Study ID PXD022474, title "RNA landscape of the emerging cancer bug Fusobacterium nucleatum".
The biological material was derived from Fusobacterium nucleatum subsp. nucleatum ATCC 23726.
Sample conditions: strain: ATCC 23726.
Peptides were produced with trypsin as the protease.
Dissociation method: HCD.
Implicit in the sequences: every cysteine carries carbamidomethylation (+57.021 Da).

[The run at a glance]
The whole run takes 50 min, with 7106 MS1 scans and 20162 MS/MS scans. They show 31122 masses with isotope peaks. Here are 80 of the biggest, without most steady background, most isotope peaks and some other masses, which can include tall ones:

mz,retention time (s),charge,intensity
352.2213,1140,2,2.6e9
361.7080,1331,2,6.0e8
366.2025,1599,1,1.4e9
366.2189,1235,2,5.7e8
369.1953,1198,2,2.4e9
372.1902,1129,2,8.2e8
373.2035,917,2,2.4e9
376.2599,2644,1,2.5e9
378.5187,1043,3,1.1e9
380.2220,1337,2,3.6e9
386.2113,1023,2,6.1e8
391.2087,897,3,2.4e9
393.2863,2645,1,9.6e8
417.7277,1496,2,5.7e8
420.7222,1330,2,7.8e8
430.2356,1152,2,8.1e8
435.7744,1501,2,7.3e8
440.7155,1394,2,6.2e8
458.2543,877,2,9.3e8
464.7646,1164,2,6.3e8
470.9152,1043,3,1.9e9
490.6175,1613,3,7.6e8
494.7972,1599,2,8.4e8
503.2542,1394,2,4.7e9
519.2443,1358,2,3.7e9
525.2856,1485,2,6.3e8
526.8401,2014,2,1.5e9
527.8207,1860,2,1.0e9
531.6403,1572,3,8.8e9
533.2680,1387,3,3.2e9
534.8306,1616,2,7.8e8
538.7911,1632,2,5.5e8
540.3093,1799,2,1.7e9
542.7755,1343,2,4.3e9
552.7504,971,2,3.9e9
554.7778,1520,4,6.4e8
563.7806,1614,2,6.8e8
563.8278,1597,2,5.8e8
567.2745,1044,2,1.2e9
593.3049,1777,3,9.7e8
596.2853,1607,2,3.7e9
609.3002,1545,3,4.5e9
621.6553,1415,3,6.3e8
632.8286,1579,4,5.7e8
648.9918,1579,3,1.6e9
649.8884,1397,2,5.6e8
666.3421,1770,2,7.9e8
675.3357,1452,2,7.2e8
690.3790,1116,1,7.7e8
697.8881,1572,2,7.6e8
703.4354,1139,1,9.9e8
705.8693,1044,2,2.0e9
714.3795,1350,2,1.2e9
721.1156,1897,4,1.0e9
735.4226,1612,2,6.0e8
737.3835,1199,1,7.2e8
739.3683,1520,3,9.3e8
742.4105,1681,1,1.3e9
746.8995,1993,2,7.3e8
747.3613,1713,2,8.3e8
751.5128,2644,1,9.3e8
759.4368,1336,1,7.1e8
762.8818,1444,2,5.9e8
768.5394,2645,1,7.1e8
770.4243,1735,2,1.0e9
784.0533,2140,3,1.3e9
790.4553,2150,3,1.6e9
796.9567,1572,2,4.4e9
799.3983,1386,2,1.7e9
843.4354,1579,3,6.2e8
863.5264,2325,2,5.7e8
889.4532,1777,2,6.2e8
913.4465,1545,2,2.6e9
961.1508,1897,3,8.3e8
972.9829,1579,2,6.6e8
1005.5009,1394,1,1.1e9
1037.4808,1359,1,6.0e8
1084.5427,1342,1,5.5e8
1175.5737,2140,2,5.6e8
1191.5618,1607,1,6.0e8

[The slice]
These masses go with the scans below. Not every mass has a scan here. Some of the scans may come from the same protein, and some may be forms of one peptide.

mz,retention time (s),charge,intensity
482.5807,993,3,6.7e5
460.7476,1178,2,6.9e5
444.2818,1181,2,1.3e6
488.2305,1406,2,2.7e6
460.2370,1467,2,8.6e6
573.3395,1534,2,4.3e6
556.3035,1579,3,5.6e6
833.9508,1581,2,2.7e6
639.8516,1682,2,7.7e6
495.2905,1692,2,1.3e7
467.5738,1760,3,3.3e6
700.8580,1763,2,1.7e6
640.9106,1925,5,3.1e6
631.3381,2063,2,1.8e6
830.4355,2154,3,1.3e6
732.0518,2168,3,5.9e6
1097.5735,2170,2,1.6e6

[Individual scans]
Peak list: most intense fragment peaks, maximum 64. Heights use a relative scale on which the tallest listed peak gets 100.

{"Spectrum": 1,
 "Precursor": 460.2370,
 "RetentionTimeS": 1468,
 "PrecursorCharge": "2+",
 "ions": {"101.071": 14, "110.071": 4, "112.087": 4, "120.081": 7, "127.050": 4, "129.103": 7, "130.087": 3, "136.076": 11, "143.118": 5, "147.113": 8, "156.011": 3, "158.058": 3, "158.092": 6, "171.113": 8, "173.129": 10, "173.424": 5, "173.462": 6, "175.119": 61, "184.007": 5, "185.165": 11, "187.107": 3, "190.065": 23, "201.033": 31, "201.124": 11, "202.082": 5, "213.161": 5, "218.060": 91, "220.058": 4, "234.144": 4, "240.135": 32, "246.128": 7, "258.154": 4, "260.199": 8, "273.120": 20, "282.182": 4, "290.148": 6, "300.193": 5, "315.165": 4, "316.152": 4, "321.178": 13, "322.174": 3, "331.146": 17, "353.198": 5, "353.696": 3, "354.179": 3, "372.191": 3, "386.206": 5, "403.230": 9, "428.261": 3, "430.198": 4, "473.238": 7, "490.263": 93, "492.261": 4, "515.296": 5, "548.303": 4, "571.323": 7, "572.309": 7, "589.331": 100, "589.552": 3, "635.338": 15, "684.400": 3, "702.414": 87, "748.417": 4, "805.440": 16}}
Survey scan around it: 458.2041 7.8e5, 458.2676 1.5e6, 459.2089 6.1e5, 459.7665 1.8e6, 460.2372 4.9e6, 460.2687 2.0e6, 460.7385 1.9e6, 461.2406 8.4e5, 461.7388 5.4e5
Peak assignments: 112.087 [immonium R-NH3], 158.092 [y_1-NH3], 173.129 [int. SI-CO], 175.119 [y_1], 185.165 [int. LV-CO], 187.107 [int. VS], 190.065 [a_2], 201.124 [int. SI], 213.161 [int. LV], 218.060 [b_2], 273.120 [y_2-NH3], 282.182 [int. LVS-H2O], 290.148 [y_2], 300.193 [int. LVS], 316.152 [int. SID], 331.146 [b_3], 386.206 [y_3-NH3], 403.230 [y_3], 473.238 [y_4-NH3], 490.263 [y_4], 571.323 [y_5-H2O], 572.309 [y_5-NH3], 589.331 [y_5], 684.400 [y_6-H2O], 702.414 [y_6]
Suggested sequence: GCLVSIDR, secure
From: Carbamoyl phosphate synthase small chain (carA, Q8RG87)

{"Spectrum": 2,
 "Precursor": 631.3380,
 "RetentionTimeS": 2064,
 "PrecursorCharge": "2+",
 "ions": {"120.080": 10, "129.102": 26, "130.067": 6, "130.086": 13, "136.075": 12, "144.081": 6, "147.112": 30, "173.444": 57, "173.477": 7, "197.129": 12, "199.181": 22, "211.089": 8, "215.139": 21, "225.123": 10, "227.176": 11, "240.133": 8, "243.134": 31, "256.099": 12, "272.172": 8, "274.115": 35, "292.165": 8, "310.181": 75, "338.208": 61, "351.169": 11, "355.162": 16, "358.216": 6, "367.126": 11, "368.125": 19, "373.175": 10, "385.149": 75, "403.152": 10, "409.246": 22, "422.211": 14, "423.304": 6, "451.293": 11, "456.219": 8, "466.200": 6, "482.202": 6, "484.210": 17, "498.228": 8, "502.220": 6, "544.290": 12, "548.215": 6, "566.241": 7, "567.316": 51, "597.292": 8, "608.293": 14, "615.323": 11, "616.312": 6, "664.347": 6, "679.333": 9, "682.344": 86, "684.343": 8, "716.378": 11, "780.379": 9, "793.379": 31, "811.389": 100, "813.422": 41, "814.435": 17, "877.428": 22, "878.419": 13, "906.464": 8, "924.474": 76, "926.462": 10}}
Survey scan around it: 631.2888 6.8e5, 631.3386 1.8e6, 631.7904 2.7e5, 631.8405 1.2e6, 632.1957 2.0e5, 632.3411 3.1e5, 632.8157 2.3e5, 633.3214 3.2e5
Peak assignments: 129.102 [y_1-H2O], 130.086 [y_1-NH3], 136.075 [immonium Y], 147.112 [y_1], 197.129 [a_2], 199.181 [int. LI-CO], 215.139 [int. LE-CO], 225.123 [b_2], 227.176 [int. LI], 243.134 [int. LE], 292.165 [y_2-H2O], 310.181 [y_2], 338.208 [b_3], 373.175 [int. DGTV], 409.246 [y_3], 451.293 [b_4], 567.316 [y_5], 682.344 [y_6], 793.379 [y_7-H2O], 811.389 [y_7], 906.464 [y_8-H2O], 924.474 [y_8]
Suggested sequence: [Gln->pyro-Glu]-QLILEDGTVYK, secure
From: Carbamoyl phosphate synthase small chain (carA, Q8RG87)

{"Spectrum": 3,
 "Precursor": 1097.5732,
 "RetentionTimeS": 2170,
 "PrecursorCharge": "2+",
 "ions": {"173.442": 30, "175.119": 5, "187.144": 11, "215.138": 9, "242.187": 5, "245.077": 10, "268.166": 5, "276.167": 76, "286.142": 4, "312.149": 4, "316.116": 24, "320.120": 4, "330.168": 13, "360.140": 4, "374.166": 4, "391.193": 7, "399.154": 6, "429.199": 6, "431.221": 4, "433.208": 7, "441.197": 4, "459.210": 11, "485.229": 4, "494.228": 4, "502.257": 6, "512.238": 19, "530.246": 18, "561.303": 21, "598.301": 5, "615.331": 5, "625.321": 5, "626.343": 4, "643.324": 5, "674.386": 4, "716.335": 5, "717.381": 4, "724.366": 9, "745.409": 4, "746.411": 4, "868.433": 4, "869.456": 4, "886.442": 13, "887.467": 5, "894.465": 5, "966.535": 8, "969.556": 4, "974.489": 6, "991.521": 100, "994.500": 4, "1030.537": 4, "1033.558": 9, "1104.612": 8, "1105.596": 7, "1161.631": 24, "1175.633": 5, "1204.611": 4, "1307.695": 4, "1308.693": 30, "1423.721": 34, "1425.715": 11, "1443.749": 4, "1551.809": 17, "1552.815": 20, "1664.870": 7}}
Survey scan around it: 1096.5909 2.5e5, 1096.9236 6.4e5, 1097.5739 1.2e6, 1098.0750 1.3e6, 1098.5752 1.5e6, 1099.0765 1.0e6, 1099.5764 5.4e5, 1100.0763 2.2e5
Peak assignments: 175.119 [y_1], 187.144 [a_2], 215.138 [b_2], 242.187 [int. LK], 245.077 [int. DE], 268.166 [int. GIP], 276.167 [y_2], 286.142 [int. GID], 312.149 [b_3-H2O], 316.116 [int. DEA], 330.168 [b_3], 374.166 [y_3-NH3], 391.193 [y_3], 429.199 [int. LDEA], 433.208 [int. DFGI], 441.197 [b_4-H2O], 459.210 [b_4], 512.238 [b_5-H2O], 530.246 [b_5], 561.303 [y_5], 615.331 [a_6], 625.321 [b_6-H2O], 643.324 [b_6], 724.366 [y_6], 868.433 [b_8-H2O], 886.442 [b_8], 894.465 [y_8], 974.489 [y_9-NH3], 991.521 [y_9], 1104.612 [y_10], 1161.631 [y_11], 1308.693 [y_12], 1423.721 [y_13], 1551.809 [y_14], 1552.815 [y_14 M+1], 1664.870 [y_15]
Suggested sequence: TLDEALKDFGIPGIYGIDTR, secure
From: Carbamoyl phosphate synthase small chain (carA, Q8RG87)

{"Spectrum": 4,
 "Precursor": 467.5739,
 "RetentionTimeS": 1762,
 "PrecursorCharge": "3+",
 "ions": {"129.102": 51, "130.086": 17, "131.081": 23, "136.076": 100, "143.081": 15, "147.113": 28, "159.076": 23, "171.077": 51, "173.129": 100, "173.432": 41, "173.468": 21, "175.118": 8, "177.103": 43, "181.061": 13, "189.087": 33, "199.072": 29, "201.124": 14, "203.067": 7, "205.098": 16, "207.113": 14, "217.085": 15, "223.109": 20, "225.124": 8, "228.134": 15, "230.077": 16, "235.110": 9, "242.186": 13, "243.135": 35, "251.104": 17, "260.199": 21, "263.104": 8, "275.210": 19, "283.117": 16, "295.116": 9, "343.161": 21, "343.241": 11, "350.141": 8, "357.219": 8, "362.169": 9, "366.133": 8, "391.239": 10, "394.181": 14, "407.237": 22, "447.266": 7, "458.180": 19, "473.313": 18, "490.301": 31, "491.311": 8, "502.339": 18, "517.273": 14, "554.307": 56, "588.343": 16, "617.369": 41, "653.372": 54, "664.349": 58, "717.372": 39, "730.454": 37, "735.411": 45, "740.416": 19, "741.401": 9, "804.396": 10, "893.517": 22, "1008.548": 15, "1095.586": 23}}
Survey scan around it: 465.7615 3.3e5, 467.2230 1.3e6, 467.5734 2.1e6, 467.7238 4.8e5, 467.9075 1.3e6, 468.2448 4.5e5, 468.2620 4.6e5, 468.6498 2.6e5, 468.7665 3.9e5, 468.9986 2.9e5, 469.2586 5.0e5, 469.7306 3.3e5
Peak assignments: 129.102 [y_1-H2O], 130.086 [y_1-NH3], 131.081 [a_2], 136.076 [immonium Y], 147.113 [y_1], 159.076 [b_2], 275.210 [y_2], 350.141 [int. FSD], 357.219 [y_6-NH3^2], 366.133 [int. SDY], 447.266 [y_7^2], 502.339 [y_4], 617.369 [y_5], 730.454 [y_6], 893.517 [y_7], 1008.548 [y_8], 1095.586 [y_9]
Suggested sequence: TGFSDYLDNLKK, secure
From: [Citrate [pro-3S]-lyase] ligase (citC, D5R9X8)

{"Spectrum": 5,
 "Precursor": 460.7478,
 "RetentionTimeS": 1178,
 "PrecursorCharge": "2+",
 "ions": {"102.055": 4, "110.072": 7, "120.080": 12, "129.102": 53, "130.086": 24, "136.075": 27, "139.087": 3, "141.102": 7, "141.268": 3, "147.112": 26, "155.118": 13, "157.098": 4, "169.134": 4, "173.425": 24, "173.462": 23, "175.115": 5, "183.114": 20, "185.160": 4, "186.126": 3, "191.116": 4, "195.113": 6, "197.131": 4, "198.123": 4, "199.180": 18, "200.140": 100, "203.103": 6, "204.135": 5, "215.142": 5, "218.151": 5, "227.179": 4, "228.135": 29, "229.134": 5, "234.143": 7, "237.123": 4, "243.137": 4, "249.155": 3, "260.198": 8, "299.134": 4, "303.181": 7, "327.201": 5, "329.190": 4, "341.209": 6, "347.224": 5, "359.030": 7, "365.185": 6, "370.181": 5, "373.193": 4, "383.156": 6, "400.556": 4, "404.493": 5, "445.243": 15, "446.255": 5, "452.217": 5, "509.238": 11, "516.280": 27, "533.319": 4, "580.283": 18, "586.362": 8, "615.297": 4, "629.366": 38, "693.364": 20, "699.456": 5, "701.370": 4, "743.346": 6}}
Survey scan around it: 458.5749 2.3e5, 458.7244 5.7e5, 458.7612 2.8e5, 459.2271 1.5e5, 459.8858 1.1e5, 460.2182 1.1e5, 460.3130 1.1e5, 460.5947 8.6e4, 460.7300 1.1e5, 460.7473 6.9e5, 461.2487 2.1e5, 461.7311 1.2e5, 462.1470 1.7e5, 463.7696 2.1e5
Peak assignments: 129.102 [y_1-H2O], 130.086 [y_1-NH3], 147.112 [y_1], 200.140 [a_2], 218.151 [y_2], 228.135 [b_2], 365.185 [y_3], 445.243 [y_5-CH4SO], 452.217 [y_4], 509.238 [y_5], 516.280 [y_6-CH4SO], 580.283 [y_6], 629.366 [y_7-CH4SO], 693.364 [y_7]
Suggested sequence: NIIAGSM[Oxidation]AK, secure
From: Phosphoribosylaminoimidazole-succinocarboxamide synthase (purC, Q8REV1)

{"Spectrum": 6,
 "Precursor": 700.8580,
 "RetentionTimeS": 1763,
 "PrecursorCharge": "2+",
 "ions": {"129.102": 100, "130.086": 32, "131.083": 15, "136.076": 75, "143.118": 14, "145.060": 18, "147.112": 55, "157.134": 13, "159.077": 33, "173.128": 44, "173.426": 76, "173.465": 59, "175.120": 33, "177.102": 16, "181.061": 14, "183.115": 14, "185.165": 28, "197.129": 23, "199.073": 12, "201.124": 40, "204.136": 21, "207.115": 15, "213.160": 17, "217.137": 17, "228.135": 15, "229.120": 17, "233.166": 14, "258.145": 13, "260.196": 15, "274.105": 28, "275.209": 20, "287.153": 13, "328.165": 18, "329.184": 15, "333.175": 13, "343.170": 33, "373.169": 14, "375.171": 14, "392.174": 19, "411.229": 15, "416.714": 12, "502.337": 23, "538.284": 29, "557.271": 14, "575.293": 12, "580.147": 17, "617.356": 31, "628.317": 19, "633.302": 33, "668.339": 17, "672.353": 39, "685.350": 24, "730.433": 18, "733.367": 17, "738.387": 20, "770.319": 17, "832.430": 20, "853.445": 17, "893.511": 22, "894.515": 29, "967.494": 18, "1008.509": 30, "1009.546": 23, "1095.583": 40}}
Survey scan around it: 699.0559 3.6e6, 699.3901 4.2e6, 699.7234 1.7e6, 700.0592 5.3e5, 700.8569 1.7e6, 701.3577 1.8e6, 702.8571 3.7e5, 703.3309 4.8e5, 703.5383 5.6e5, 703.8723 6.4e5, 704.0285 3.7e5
The same neutral mass as scan 4, in a different charge state and at about the same time. Recurring here: scan 4's b_2, y_1, y_2, y_4, y_5, y_7 and y_9.
Peak assignments: 129.102 [y_1-H2O], 130.086 [y_1-NH3], 131.083 [a_2], 136.076 [immonium Y], 147.112 [y_1], 159.077 [b_2], 275.209 [y_2], 375.171 [b_4-H2O], 502.337 [y_4], 617.356 [y_5], 730.433 [y_6], 893.511 [y_7], 1095.583 [y_9]
Suggested sequence: TGFSDYLDNLKK, secure
From: [Citrate [pro-3S]-lyase] ligase (citC, D5R9X8)

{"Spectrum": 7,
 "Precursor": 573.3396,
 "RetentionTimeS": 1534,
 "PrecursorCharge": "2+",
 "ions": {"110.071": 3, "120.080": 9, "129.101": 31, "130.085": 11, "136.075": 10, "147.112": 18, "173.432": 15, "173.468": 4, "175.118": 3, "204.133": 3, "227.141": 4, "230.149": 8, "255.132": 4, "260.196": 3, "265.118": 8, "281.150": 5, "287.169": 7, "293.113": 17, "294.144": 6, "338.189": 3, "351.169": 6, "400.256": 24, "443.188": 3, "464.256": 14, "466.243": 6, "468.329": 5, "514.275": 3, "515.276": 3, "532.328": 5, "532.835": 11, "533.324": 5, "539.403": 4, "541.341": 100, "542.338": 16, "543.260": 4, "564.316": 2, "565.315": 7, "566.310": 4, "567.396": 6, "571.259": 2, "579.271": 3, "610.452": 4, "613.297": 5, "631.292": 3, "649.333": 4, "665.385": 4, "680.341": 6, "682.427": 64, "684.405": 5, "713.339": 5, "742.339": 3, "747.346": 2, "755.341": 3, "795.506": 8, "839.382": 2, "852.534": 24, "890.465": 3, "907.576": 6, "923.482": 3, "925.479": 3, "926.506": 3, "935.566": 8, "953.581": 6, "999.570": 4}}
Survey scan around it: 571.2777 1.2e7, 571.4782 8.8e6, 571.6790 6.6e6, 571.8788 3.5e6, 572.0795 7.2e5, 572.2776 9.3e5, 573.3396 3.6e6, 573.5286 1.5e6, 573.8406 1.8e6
Peak assignments: 129.101 [y_1-H2O], 130.085 [y_1-NH3], 147.112 [y_1], 230.149 [y_2-CH4SO], 287.169 [y_3-CH4SO], 294.144 [y_2], 351.169 [y_3], 400.256 [y_4-CH4SO], 464.256 [y_4], 468.329 [b_4], 539.403 [a_5], 541.341 [precursor-CH4SO^2], 567.396 [b_5], 579.271 [y_5], 665.385 [b_6-NH3], 682.427 [b_6], 795.506 [b_7], 852.534 [b_8], 935.566 [b_9-CH4SO], 999.570 [b_9]
Suggested sequence: RVVLVDLGM[Oxidation]K, secure
From: Carbamoyl phosphate synthase small chain (carA, Q8RG87)

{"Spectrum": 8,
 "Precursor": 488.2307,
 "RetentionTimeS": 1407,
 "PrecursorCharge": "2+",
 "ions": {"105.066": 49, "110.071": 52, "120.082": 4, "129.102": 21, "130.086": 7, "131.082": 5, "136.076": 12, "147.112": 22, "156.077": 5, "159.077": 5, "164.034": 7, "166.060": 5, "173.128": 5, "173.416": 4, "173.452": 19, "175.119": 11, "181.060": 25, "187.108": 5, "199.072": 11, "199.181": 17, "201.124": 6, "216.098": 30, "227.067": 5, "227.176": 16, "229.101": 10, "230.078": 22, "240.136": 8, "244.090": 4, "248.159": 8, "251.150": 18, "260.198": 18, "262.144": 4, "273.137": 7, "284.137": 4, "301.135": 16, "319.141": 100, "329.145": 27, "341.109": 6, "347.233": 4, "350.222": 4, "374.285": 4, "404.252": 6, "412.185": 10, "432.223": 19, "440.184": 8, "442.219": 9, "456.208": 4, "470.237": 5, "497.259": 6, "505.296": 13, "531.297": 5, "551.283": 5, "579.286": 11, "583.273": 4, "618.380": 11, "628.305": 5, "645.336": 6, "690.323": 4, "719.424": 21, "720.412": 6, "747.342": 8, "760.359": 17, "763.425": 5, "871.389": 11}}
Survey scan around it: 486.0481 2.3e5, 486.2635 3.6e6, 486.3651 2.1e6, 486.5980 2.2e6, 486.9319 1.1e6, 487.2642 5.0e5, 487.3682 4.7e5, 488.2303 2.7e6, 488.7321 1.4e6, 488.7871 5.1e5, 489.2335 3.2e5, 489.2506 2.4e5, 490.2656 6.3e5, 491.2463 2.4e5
Peak assignments: 110.071 [immonium H], 136.076 [immonium Y], 199.072 [b_2-NH3], 216.098 [b_2], 319.141 [y_2], 329.145 [int. DNV], 350.222 [int. VIH], 432.223 [y_3], 531.297 [y_4], 628.305 [y_5-NH3], 645.336 [y_5], 760.359 [y_6], 871.389 [y_7-NH3]
Suggested sequence: SQDNVIHY, secure
From: [Citrate [pro-3S]-lyase] ligase (citC, D5R9X8)

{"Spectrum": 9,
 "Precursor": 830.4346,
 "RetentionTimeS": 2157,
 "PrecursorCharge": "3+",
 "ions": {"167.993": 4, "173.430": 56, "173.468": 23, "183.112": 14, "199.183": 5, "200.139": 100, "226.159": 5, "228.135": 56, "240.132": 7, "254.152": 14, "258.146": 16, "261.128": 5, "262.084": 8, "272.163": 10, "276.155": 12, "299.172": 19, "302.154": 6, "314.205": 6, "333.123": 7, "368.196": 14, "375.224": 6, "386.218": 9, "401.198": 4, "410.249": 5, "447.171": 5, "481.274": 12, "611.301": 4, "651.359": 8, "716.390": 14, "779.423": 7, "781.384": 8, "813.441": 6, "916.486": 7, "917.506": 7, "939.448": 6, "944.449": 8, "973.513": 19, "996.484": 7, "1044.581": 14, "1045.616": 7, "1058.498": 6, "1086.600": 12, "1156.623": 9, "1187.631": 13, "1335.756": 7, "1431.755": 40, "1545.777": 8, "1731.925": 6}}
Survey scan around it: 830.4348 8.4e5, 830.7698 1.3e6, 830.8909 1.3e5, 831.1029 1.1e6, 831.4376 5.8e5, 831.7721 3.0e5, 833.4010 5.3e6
Peak assignments: 200.139 [a_2], 228.135 [b_2], 258.146 [y_2-H2O], 261.128 [int. IM[Oxidation]], 262.084 [int. M[Oxidation]N], 276.155 [y_2], 299.172 [b_3], 314.205 [int. SLI], 333.123 [int. M[Oxidation]NA], 368.196 [b_4-H2O], 375.224 [y_3], 481.274 [b_5-H2O], 651.359 [y_5], 716.390 [y_12^2], 779.423 [y_6], 916.486 [y_7], 939.448 [y_16^2], 973.513 [y_8], 1086.600 [y_9], 1187.631 [y_10], 1431.755 [y_12], 1545.777 [y_13]
Suggested sequence: NIASLIM[Oxidation]NANPFTLGHQYLVEK, secure
From: [Citrate [pro-3S]-lyase] ligase (citC, D5R9X8)

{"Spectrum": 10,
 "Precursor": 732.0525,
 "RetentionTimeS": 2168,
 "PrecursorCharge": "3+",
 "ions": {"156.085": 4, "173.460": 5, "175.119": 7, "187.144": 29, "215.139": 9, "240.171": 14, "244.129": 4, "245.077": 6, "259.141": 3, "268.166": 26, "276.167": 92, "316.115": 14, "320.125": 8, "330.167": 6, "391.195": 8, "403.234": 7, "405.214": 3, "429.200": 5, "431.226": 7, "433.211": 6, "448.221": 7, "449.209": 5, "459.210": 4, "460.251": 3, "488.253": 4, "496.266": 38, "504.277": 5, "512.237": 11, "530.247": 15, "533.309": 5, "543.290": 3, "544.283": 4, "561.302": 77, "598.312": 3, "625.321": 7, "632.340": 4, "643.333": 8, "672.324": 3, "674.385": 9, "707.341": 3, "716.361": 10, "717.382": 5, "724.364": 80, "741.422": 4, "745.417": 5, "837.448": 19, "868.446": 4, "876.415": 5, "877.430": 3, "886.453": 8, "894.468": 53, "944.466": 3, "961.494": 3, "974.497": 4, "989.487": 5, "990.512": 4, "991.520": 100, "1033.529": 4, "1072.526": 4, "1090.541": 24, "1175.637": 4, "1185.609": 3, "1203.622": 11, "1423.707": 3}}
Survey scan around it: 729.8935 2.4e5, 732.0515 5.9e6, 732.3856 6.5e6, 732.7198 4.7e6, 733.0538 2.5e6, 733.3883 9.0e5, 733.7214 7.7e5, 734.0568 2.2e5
The same neutral mass as scan 3, at another charge and at about the same time. Recurring here: that scan's b_8, y_1, y_2, y_3, y_5, y_6, y_8 and y_9.
Peak assignments: 175.119 [y_1], 187.144 [a_2], 215.139 [b_2], 244.129 [y_4-NH3^2], 245.077 [int. DE], 259.141 [y_2-NH3], 268.166 [int. GIP], 276.167 [y_2], 316.115 [int. DEA], 320.125 [int. DFG], 330.167 [b_3], 391.195 [y_3], 429.200 [int. LDEA], 433.211 [int. DFGI], 448.221 [int. KDFG], 459.210 [b_4], 488.253 [int. PGIYG], 496.266 [y_9^2], 504.277 [y_4], 512.237 [b_5-H2O], 530.247 [b_5], 543.290 [y_5-H2O], 561.302 [y_5], 625.321 [b_6-H2O], 643.333 [b_6], 707.341 [y_6-NH3], 724.364 [y_6], 837.448 [y_7], 868.446 [b_8-H2O], 886.453 [b_8], 894.468 [y_8], 974.497 [y_9-NH3], 990.512 [y_18^2], 991.520 [y_9], 1033.529 [b_9], 1072.526 [b_10-H2O], 1090.541 [b_10], 1175.637 [a_11], 1185.609 [b_11-H2O], 1203.622 [b_11]
Suggested sequence: TLDEALKDFGIPGIYGIDTR, secure
From: Carbamoyl phosphate synthase small chain (carA, Q8RG87)

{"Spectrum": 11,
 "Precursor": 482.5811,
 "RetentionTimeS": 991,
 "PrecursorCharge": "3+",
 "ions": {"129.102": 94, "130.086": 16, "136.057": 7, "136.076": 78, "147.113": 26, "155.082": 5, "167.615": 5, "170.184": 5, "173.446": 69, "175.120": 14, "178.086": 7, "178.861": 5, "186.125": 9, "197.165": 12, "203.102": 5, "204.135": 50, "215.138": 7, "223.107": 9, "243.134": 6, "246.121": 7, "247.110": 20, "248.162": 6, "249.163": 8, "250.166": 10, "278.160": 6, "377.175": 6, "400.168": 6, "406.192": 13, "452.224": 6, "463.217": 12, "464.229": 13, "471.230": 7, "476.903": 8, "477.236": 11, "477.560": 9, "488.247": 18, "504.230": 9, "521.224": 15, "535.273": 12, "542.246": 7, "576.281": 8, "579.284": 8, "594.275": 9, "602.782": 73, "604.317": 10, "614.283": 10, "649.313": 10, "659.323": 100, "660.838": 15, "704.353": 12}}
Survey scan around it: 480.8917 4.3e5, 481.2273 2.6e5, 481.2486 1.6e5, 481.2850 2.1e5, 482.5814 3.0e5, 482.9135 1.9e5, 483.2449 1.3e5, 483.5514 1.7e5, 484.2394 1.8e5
Peak assignments: 175.120 [y_1], 463.217 [y_3], 476.903 [precursor-NH3^3], 477.236 [precursor-NH3^3 M+1], 488.247 [y_7^2], 594.275 [y_9-NH3^2], 602.782 [y_9^2], 659.323 [y_10^2], 704.353 [y_5]
Suggested sequence: KLNDRDQLCQR, secure
From: Phosphoribosylaminoimidazole-succinocarboxamide synthase (purC, Q8REV1)

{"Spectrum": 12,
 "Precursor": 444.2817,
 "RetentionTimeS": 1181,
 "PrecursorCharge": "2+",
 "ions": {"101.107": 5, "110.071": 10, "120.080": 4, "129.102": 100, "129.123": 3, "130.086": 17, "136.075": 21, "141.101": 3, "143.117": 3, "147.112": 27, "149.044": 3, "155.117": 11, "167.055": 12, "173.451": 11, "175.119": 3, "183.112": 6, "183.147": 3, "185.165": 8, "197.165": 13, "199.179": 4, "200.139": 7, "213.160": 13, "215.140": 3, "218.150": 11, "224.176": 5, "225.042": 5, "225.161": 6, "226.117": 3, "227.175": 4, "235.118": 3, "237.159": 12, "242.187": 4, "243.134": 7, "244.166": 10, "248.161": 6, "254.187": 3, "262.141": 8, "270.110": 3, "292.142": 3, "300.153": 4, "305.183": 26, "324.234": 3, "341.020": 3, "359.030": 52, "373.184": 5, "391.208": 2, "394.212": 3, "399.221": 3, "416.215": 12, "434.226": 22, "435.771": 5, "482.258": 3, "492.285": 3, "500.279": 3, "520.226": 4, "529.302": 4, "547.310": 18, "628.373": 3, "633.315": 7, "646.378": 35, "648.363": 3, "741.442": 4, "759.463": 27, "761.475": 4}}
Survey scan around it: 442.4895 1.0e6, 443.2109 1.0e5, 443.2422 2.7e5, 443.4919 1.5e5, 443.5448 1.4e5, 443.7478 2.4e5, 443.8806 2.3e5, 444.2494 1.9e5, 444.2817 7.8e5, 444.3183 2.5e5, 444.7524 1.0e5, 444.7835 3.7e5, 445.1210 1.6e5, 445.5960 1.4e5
Peak assignments: 101.107 [a_1], 129.102 [y_1-H2O], 130.086 [y_1-NH3], 147.112 [y_1], 224.176 [b_2-H2O], 225.161 [b_2-NH3], 242.187 [b_2], 248.161 [y_2], 305.183 [y_3], 416.215 [y_4-H2O], 434.226 [y_4], 435.771 [precursor-NH3^2], 529.302 [y_5-H2O], 547.310 [y_5], 628.373 [y_6-H2O], 646.378 [y_6], 759.463 [y_7]
Suggested sequence: KLVIEGTK, secure
From: [Citrate [pro-3S]-lyase] ligase (citC, D5R9X8)

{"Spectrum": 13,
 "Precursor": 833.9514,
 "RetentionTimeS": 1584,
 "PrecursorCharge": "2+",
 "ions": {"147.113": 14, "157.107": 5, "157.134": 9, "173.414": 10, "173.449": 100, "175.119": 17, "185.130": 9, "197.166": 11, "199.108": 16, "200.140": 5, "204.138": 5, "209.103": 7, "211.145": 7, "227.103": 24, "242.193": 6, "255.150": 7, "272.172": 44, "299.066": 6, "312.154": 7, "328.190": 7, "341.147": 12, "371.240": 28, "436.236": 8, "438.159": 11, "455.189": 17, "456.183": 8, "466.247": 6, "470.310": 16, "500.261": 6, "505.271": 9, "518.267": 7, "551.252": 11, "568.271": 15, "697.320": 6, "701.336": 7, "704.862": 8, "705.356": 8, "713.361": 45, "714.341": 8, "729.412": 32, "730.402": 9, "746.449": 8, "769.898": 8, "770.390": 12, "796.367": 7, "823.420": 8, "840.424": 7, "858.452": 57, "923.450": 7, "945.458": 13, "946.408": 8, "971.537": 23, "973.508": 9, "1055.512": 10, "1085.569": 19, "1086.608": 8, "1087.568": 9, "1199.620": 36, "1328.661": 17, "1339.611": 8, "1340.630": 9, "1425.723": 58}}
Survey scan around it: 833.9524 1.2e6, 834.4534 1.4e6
Peak assignments: 157.107 [y_1-H2O], 175.119 [y_1], 199.108 [int. PE-CO], 211.145 [int. LP], 227.103 [int. PE], 272.172 [y_2], 341.147 [int. PEN], 371.240 [y_3], 455.189 [int. PENN], 470.310 [y_4], 568.271 [int. PENNI], 697.320 [int. PENNIE], 713.361 [y_12^2], 729.412 [y_6], 769.898 [y_13^2], 858.452 [y_7], 971.537 [y_8], 1085.569 [y_9], 1199.620 [y_10], 1328.661 [y_11], 1425.723 [y_12]
Suggested sequence: KLPENNIECVVVPR, secure
From: [Citrate [pro-3S]-lyase] ligase (citC, D5R9X8)

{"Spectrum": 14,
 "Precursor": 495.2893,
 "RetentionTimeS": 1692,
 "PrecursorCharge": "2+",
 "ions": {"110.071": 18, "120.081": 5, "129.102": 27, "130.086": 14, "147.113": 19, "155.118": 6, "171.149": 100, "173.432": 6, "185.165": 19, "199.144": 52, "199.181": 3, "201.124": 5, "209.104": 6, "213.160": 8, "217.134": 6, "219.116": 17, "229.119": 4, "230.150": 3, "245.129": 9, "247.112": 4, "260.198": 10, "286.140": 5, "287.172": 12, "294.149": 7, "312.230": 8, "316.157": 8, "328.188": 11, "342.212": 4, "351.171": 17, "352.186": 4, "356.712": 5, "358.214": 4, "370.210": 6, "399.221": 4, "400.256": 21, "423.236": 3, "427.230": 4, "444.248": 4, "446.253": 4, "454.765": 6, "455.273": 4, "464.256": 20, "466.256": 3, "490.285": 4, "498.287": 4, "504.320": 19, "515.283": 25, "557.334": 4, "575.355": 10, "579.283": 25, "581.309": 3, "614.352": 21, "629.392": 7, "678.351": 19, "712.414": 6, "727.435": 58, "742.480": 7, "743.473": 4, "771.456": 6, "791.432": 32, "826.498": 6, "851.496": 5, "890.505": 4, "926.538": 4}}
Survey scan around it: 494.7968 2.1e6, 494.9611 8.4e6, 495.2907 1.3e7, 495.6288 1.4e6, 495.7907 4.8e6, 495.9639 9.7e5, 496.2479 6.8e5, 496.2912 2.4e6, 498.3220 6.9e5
Compared with scan 7, the neutral mass is about 156.10 Da lighter. Shared peaks include scan 7's y_1, y_2, y_3, y_4 and y_5. Shifted by that mass: scan 7's b_4 to 312.230 (b_3 here).
Peak assignments: 129.102 [y_1-H2O], 130.086 [y_1-NH3], 147.113 [y_1], 171.149 [a_2], 185.165 [int. VL-CO], 199.144 [b_2], 201.124 [int. DL-CO], 213.160 [int. VL], 229.119 [int. DL], 230.150 [y_2-CH4SO], 286.140 [int. DLG], 287.172 [y_3-CH4SO], 294.149 [y_2], 312.230 [b_3], 328.188 [int. LVD], 351.171 [y_3], 400.256 [y_4-CH4SO], 464.256 [y_4], 515.283 [y_5-CH4SO], 579.283 [y_5], 614.352 [y_6-CH4SO], 678.351 [y_6], 727.435 [y_7-CH4SO], 791.432 [y_7], 890.505 [y_8]
Suggested sequence: VVLVDLGM[Oxidation]K, secure
From: Carbamoyl phosphate synthase small chain (carA, Q8RG87)
Likely interfering peptide: KSDIITLHAPFIK (3+), giving 260.198 [y_2], 444.248 [b_4], 504.320 [y_4], 557.334 [b_5], 575.355 [y_5], 712.414 [y_6]

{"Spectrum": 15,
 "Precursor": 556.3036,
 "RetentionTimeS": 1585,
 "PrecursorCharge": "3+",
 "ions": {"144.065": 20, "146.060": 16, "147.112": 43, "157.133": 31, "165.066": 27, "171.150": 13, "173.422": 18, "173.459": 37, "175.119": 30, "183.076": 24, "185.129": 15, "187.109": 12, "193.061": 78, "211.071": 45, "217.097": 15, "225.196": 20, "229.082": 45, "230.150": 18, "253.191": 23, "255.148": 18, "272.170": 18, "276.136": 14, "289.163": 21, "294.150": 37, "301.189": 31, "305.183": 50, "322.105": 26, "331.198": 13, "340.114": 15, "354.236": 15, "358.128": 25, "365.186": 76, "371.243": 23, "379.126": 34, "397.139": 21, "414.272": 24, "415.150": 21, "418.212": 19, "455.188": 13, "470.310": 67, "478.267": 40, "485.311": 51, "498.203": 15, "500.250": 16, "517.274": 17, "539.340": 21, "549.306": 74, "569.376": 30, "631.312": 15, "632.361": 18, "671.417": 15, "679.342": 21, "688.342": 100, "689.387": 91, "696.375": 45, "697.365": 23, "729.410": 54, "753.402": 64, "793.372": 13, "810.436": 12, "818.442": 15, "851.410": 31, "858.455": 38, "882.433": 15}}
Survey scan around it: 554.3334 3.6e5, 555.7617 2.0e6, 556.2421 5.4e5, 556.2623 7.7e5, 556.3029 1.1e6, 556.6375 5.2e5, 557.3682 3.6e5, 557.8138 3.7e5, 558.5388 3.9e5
The same neutral mass as scan 13, in a different charge state and at about the same time. The peaks in common include scan 13's y_1, y_2, y_3, y_4, y_6 and y_7.
Peak assignments: 175.119 [y_1], 255.148 [y_2-NH3], 272.170 [y_2], 371.243 [y_3], 470.310 [y_4], 569.376 [y_5], 679.342 [b_6-NH3], 696.375 [b_6], 729.410 [y_6], 858.455 [y_7]
Suggested sequence: KLPENNIECVVVPR, secure
From: [Citrate [pro-3S]-lyase] ligase (citC, D5R9X8)

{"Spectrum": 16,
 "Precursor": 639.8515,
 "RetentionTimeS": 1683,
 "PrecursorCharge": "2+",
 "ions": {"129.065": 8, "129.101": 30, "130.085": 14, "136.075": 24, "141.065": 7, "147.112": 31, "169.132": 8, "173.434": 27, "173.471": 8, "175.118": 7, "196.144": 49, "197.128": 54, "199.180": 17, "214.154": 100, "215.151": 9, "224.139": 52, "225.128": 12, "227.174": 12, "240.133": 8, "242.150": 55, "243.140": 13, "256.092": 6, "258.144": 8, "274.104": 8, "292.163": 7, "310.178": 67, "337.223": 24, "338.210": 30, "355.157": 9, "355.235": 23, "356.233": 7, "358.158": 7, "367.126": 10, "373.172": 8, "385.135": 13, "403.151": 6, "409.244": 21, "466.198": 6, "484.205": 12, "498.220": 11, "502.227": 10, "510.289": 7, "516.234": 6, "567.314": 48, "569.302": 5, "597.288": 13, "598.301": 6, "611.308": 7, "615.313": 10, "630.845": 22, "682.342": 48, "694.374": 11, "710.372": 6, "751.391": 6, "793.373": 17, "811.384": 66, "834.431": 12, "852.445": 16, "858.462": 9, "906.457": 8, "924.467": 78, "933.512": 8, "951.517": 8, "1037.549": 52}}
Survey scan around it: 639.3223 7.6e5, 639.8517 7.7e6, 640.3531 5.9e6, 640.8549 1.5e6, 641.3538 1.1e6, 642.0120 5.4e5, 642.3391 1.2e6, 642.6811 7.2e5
Compared with scan 2, the neutral mass is about 17.03 Da heavier. Shared peaks include scan 2's y_1, y_2, y_3, y_5, y_6, y_7 and y_8. Moved by the same mass: that scan's b_2 to 242.150, b_3 to 355.235.
Peak assignments: 129.101 [y_1-H2O], 130.085 [y_1-NH3], 136.075 [immonium Y], 147.112 [y_1], 199.180 [int. LI-CO], 214.154 [a_2], 224.139 [b_2-H2O], 227.174 [int. LI], 240.133 [int. GTV-H2O], 242.150 [b_2], 256.092 [int. DGT-H2O], 258.144 [int. GTV], 274.104 [int. DGT], 292.163 [y_2-H2O], 310.178 [y_2], 337.223 [b_3-H2O], 338.210 [b_3-NH3], 355.235 [b_3], 358.158 [int. LED], 373.172 [int. DGTV], 409.244 [y_3], 510.289 [y_4], 567.314 [y_5], 630.845 [precursor-H2O^2], 682.342 [y_6], 694.374 [b_6-H2O], 751.391 [b_7-H2O], 793.373 [y_7-H2O], 811.384 [y_7], 852.445 [b_8-H2O], 906.457 [y_8-H2O], 924.467 [y_8], 951.517 [b_9-H2O], 1037.549 [y_9]
Suggested sequence: QLILEDGTVYK, secure
From: Carbamoyl phosphate synthase small chain (carA, Q8RG87)

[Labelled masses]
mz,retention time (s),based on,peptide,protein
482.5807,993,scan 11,KLNDRDQLCQR,purC
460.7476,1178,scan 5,NIIAGSM[Oxidation]AK,purC
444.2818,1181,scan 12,KLVIEGTK,citC
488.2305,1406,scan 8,SQDNVIHY,citC
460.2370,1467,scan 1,GCLVSIDR,carA
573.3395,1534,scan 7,RVVLVDLGM[Oxidation]K,carA
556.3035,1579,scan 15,KLPENNIECVVVPR,citC
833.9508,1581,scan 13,KLPENNIECVVVPR,citC
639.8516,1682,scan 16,QLILEDGTVYK,carA
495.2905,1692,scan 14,VVLVDLGM[Oxidation]K,carA
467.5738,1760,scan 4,TGFSDYLDNLKK,citC
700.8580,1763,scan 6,TGFSDYLDNLKK,citC
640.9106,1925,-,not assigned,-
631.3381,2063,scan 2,[Gln->pyro-Glu]-QLILEDGTVYK,carA
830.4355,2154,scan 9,NIASLIM[Oxidation]NANPFTLGHQYLVEK,citC
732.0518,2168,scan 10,TLDEALKDFGIPGIYGIDTR,carA
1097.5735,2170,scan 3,TLDEALKDFGIPGIYGIDTR,carA

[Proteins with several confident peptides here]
- Scans 1, 2, 3, 7, 10, 14 and 16: 5 peptides of Carbamoyl phosphate synthase small chain (carA, Q8RG87). These scans cover residues 5-15, 96-115, 129-136 and 172-181 of its 358 residues.
- Scans 4, 6, 8, 9, 12, 13 and 15: 5 peptides of [Citrate [pro-3S]-lyase] ligase (citC, D5R9X8). These scans cover residues 125-136, 143-164, 191-198, 274-287 and 338-345 of its 345 residues.
- Scans 5 and 11: 2 peptides of Phosphoribosylaminoimidazole-succinocarboxamide synthase (purC, Q8REV1). These scans cover residues 73-83 and 95-103 of its 237 residues.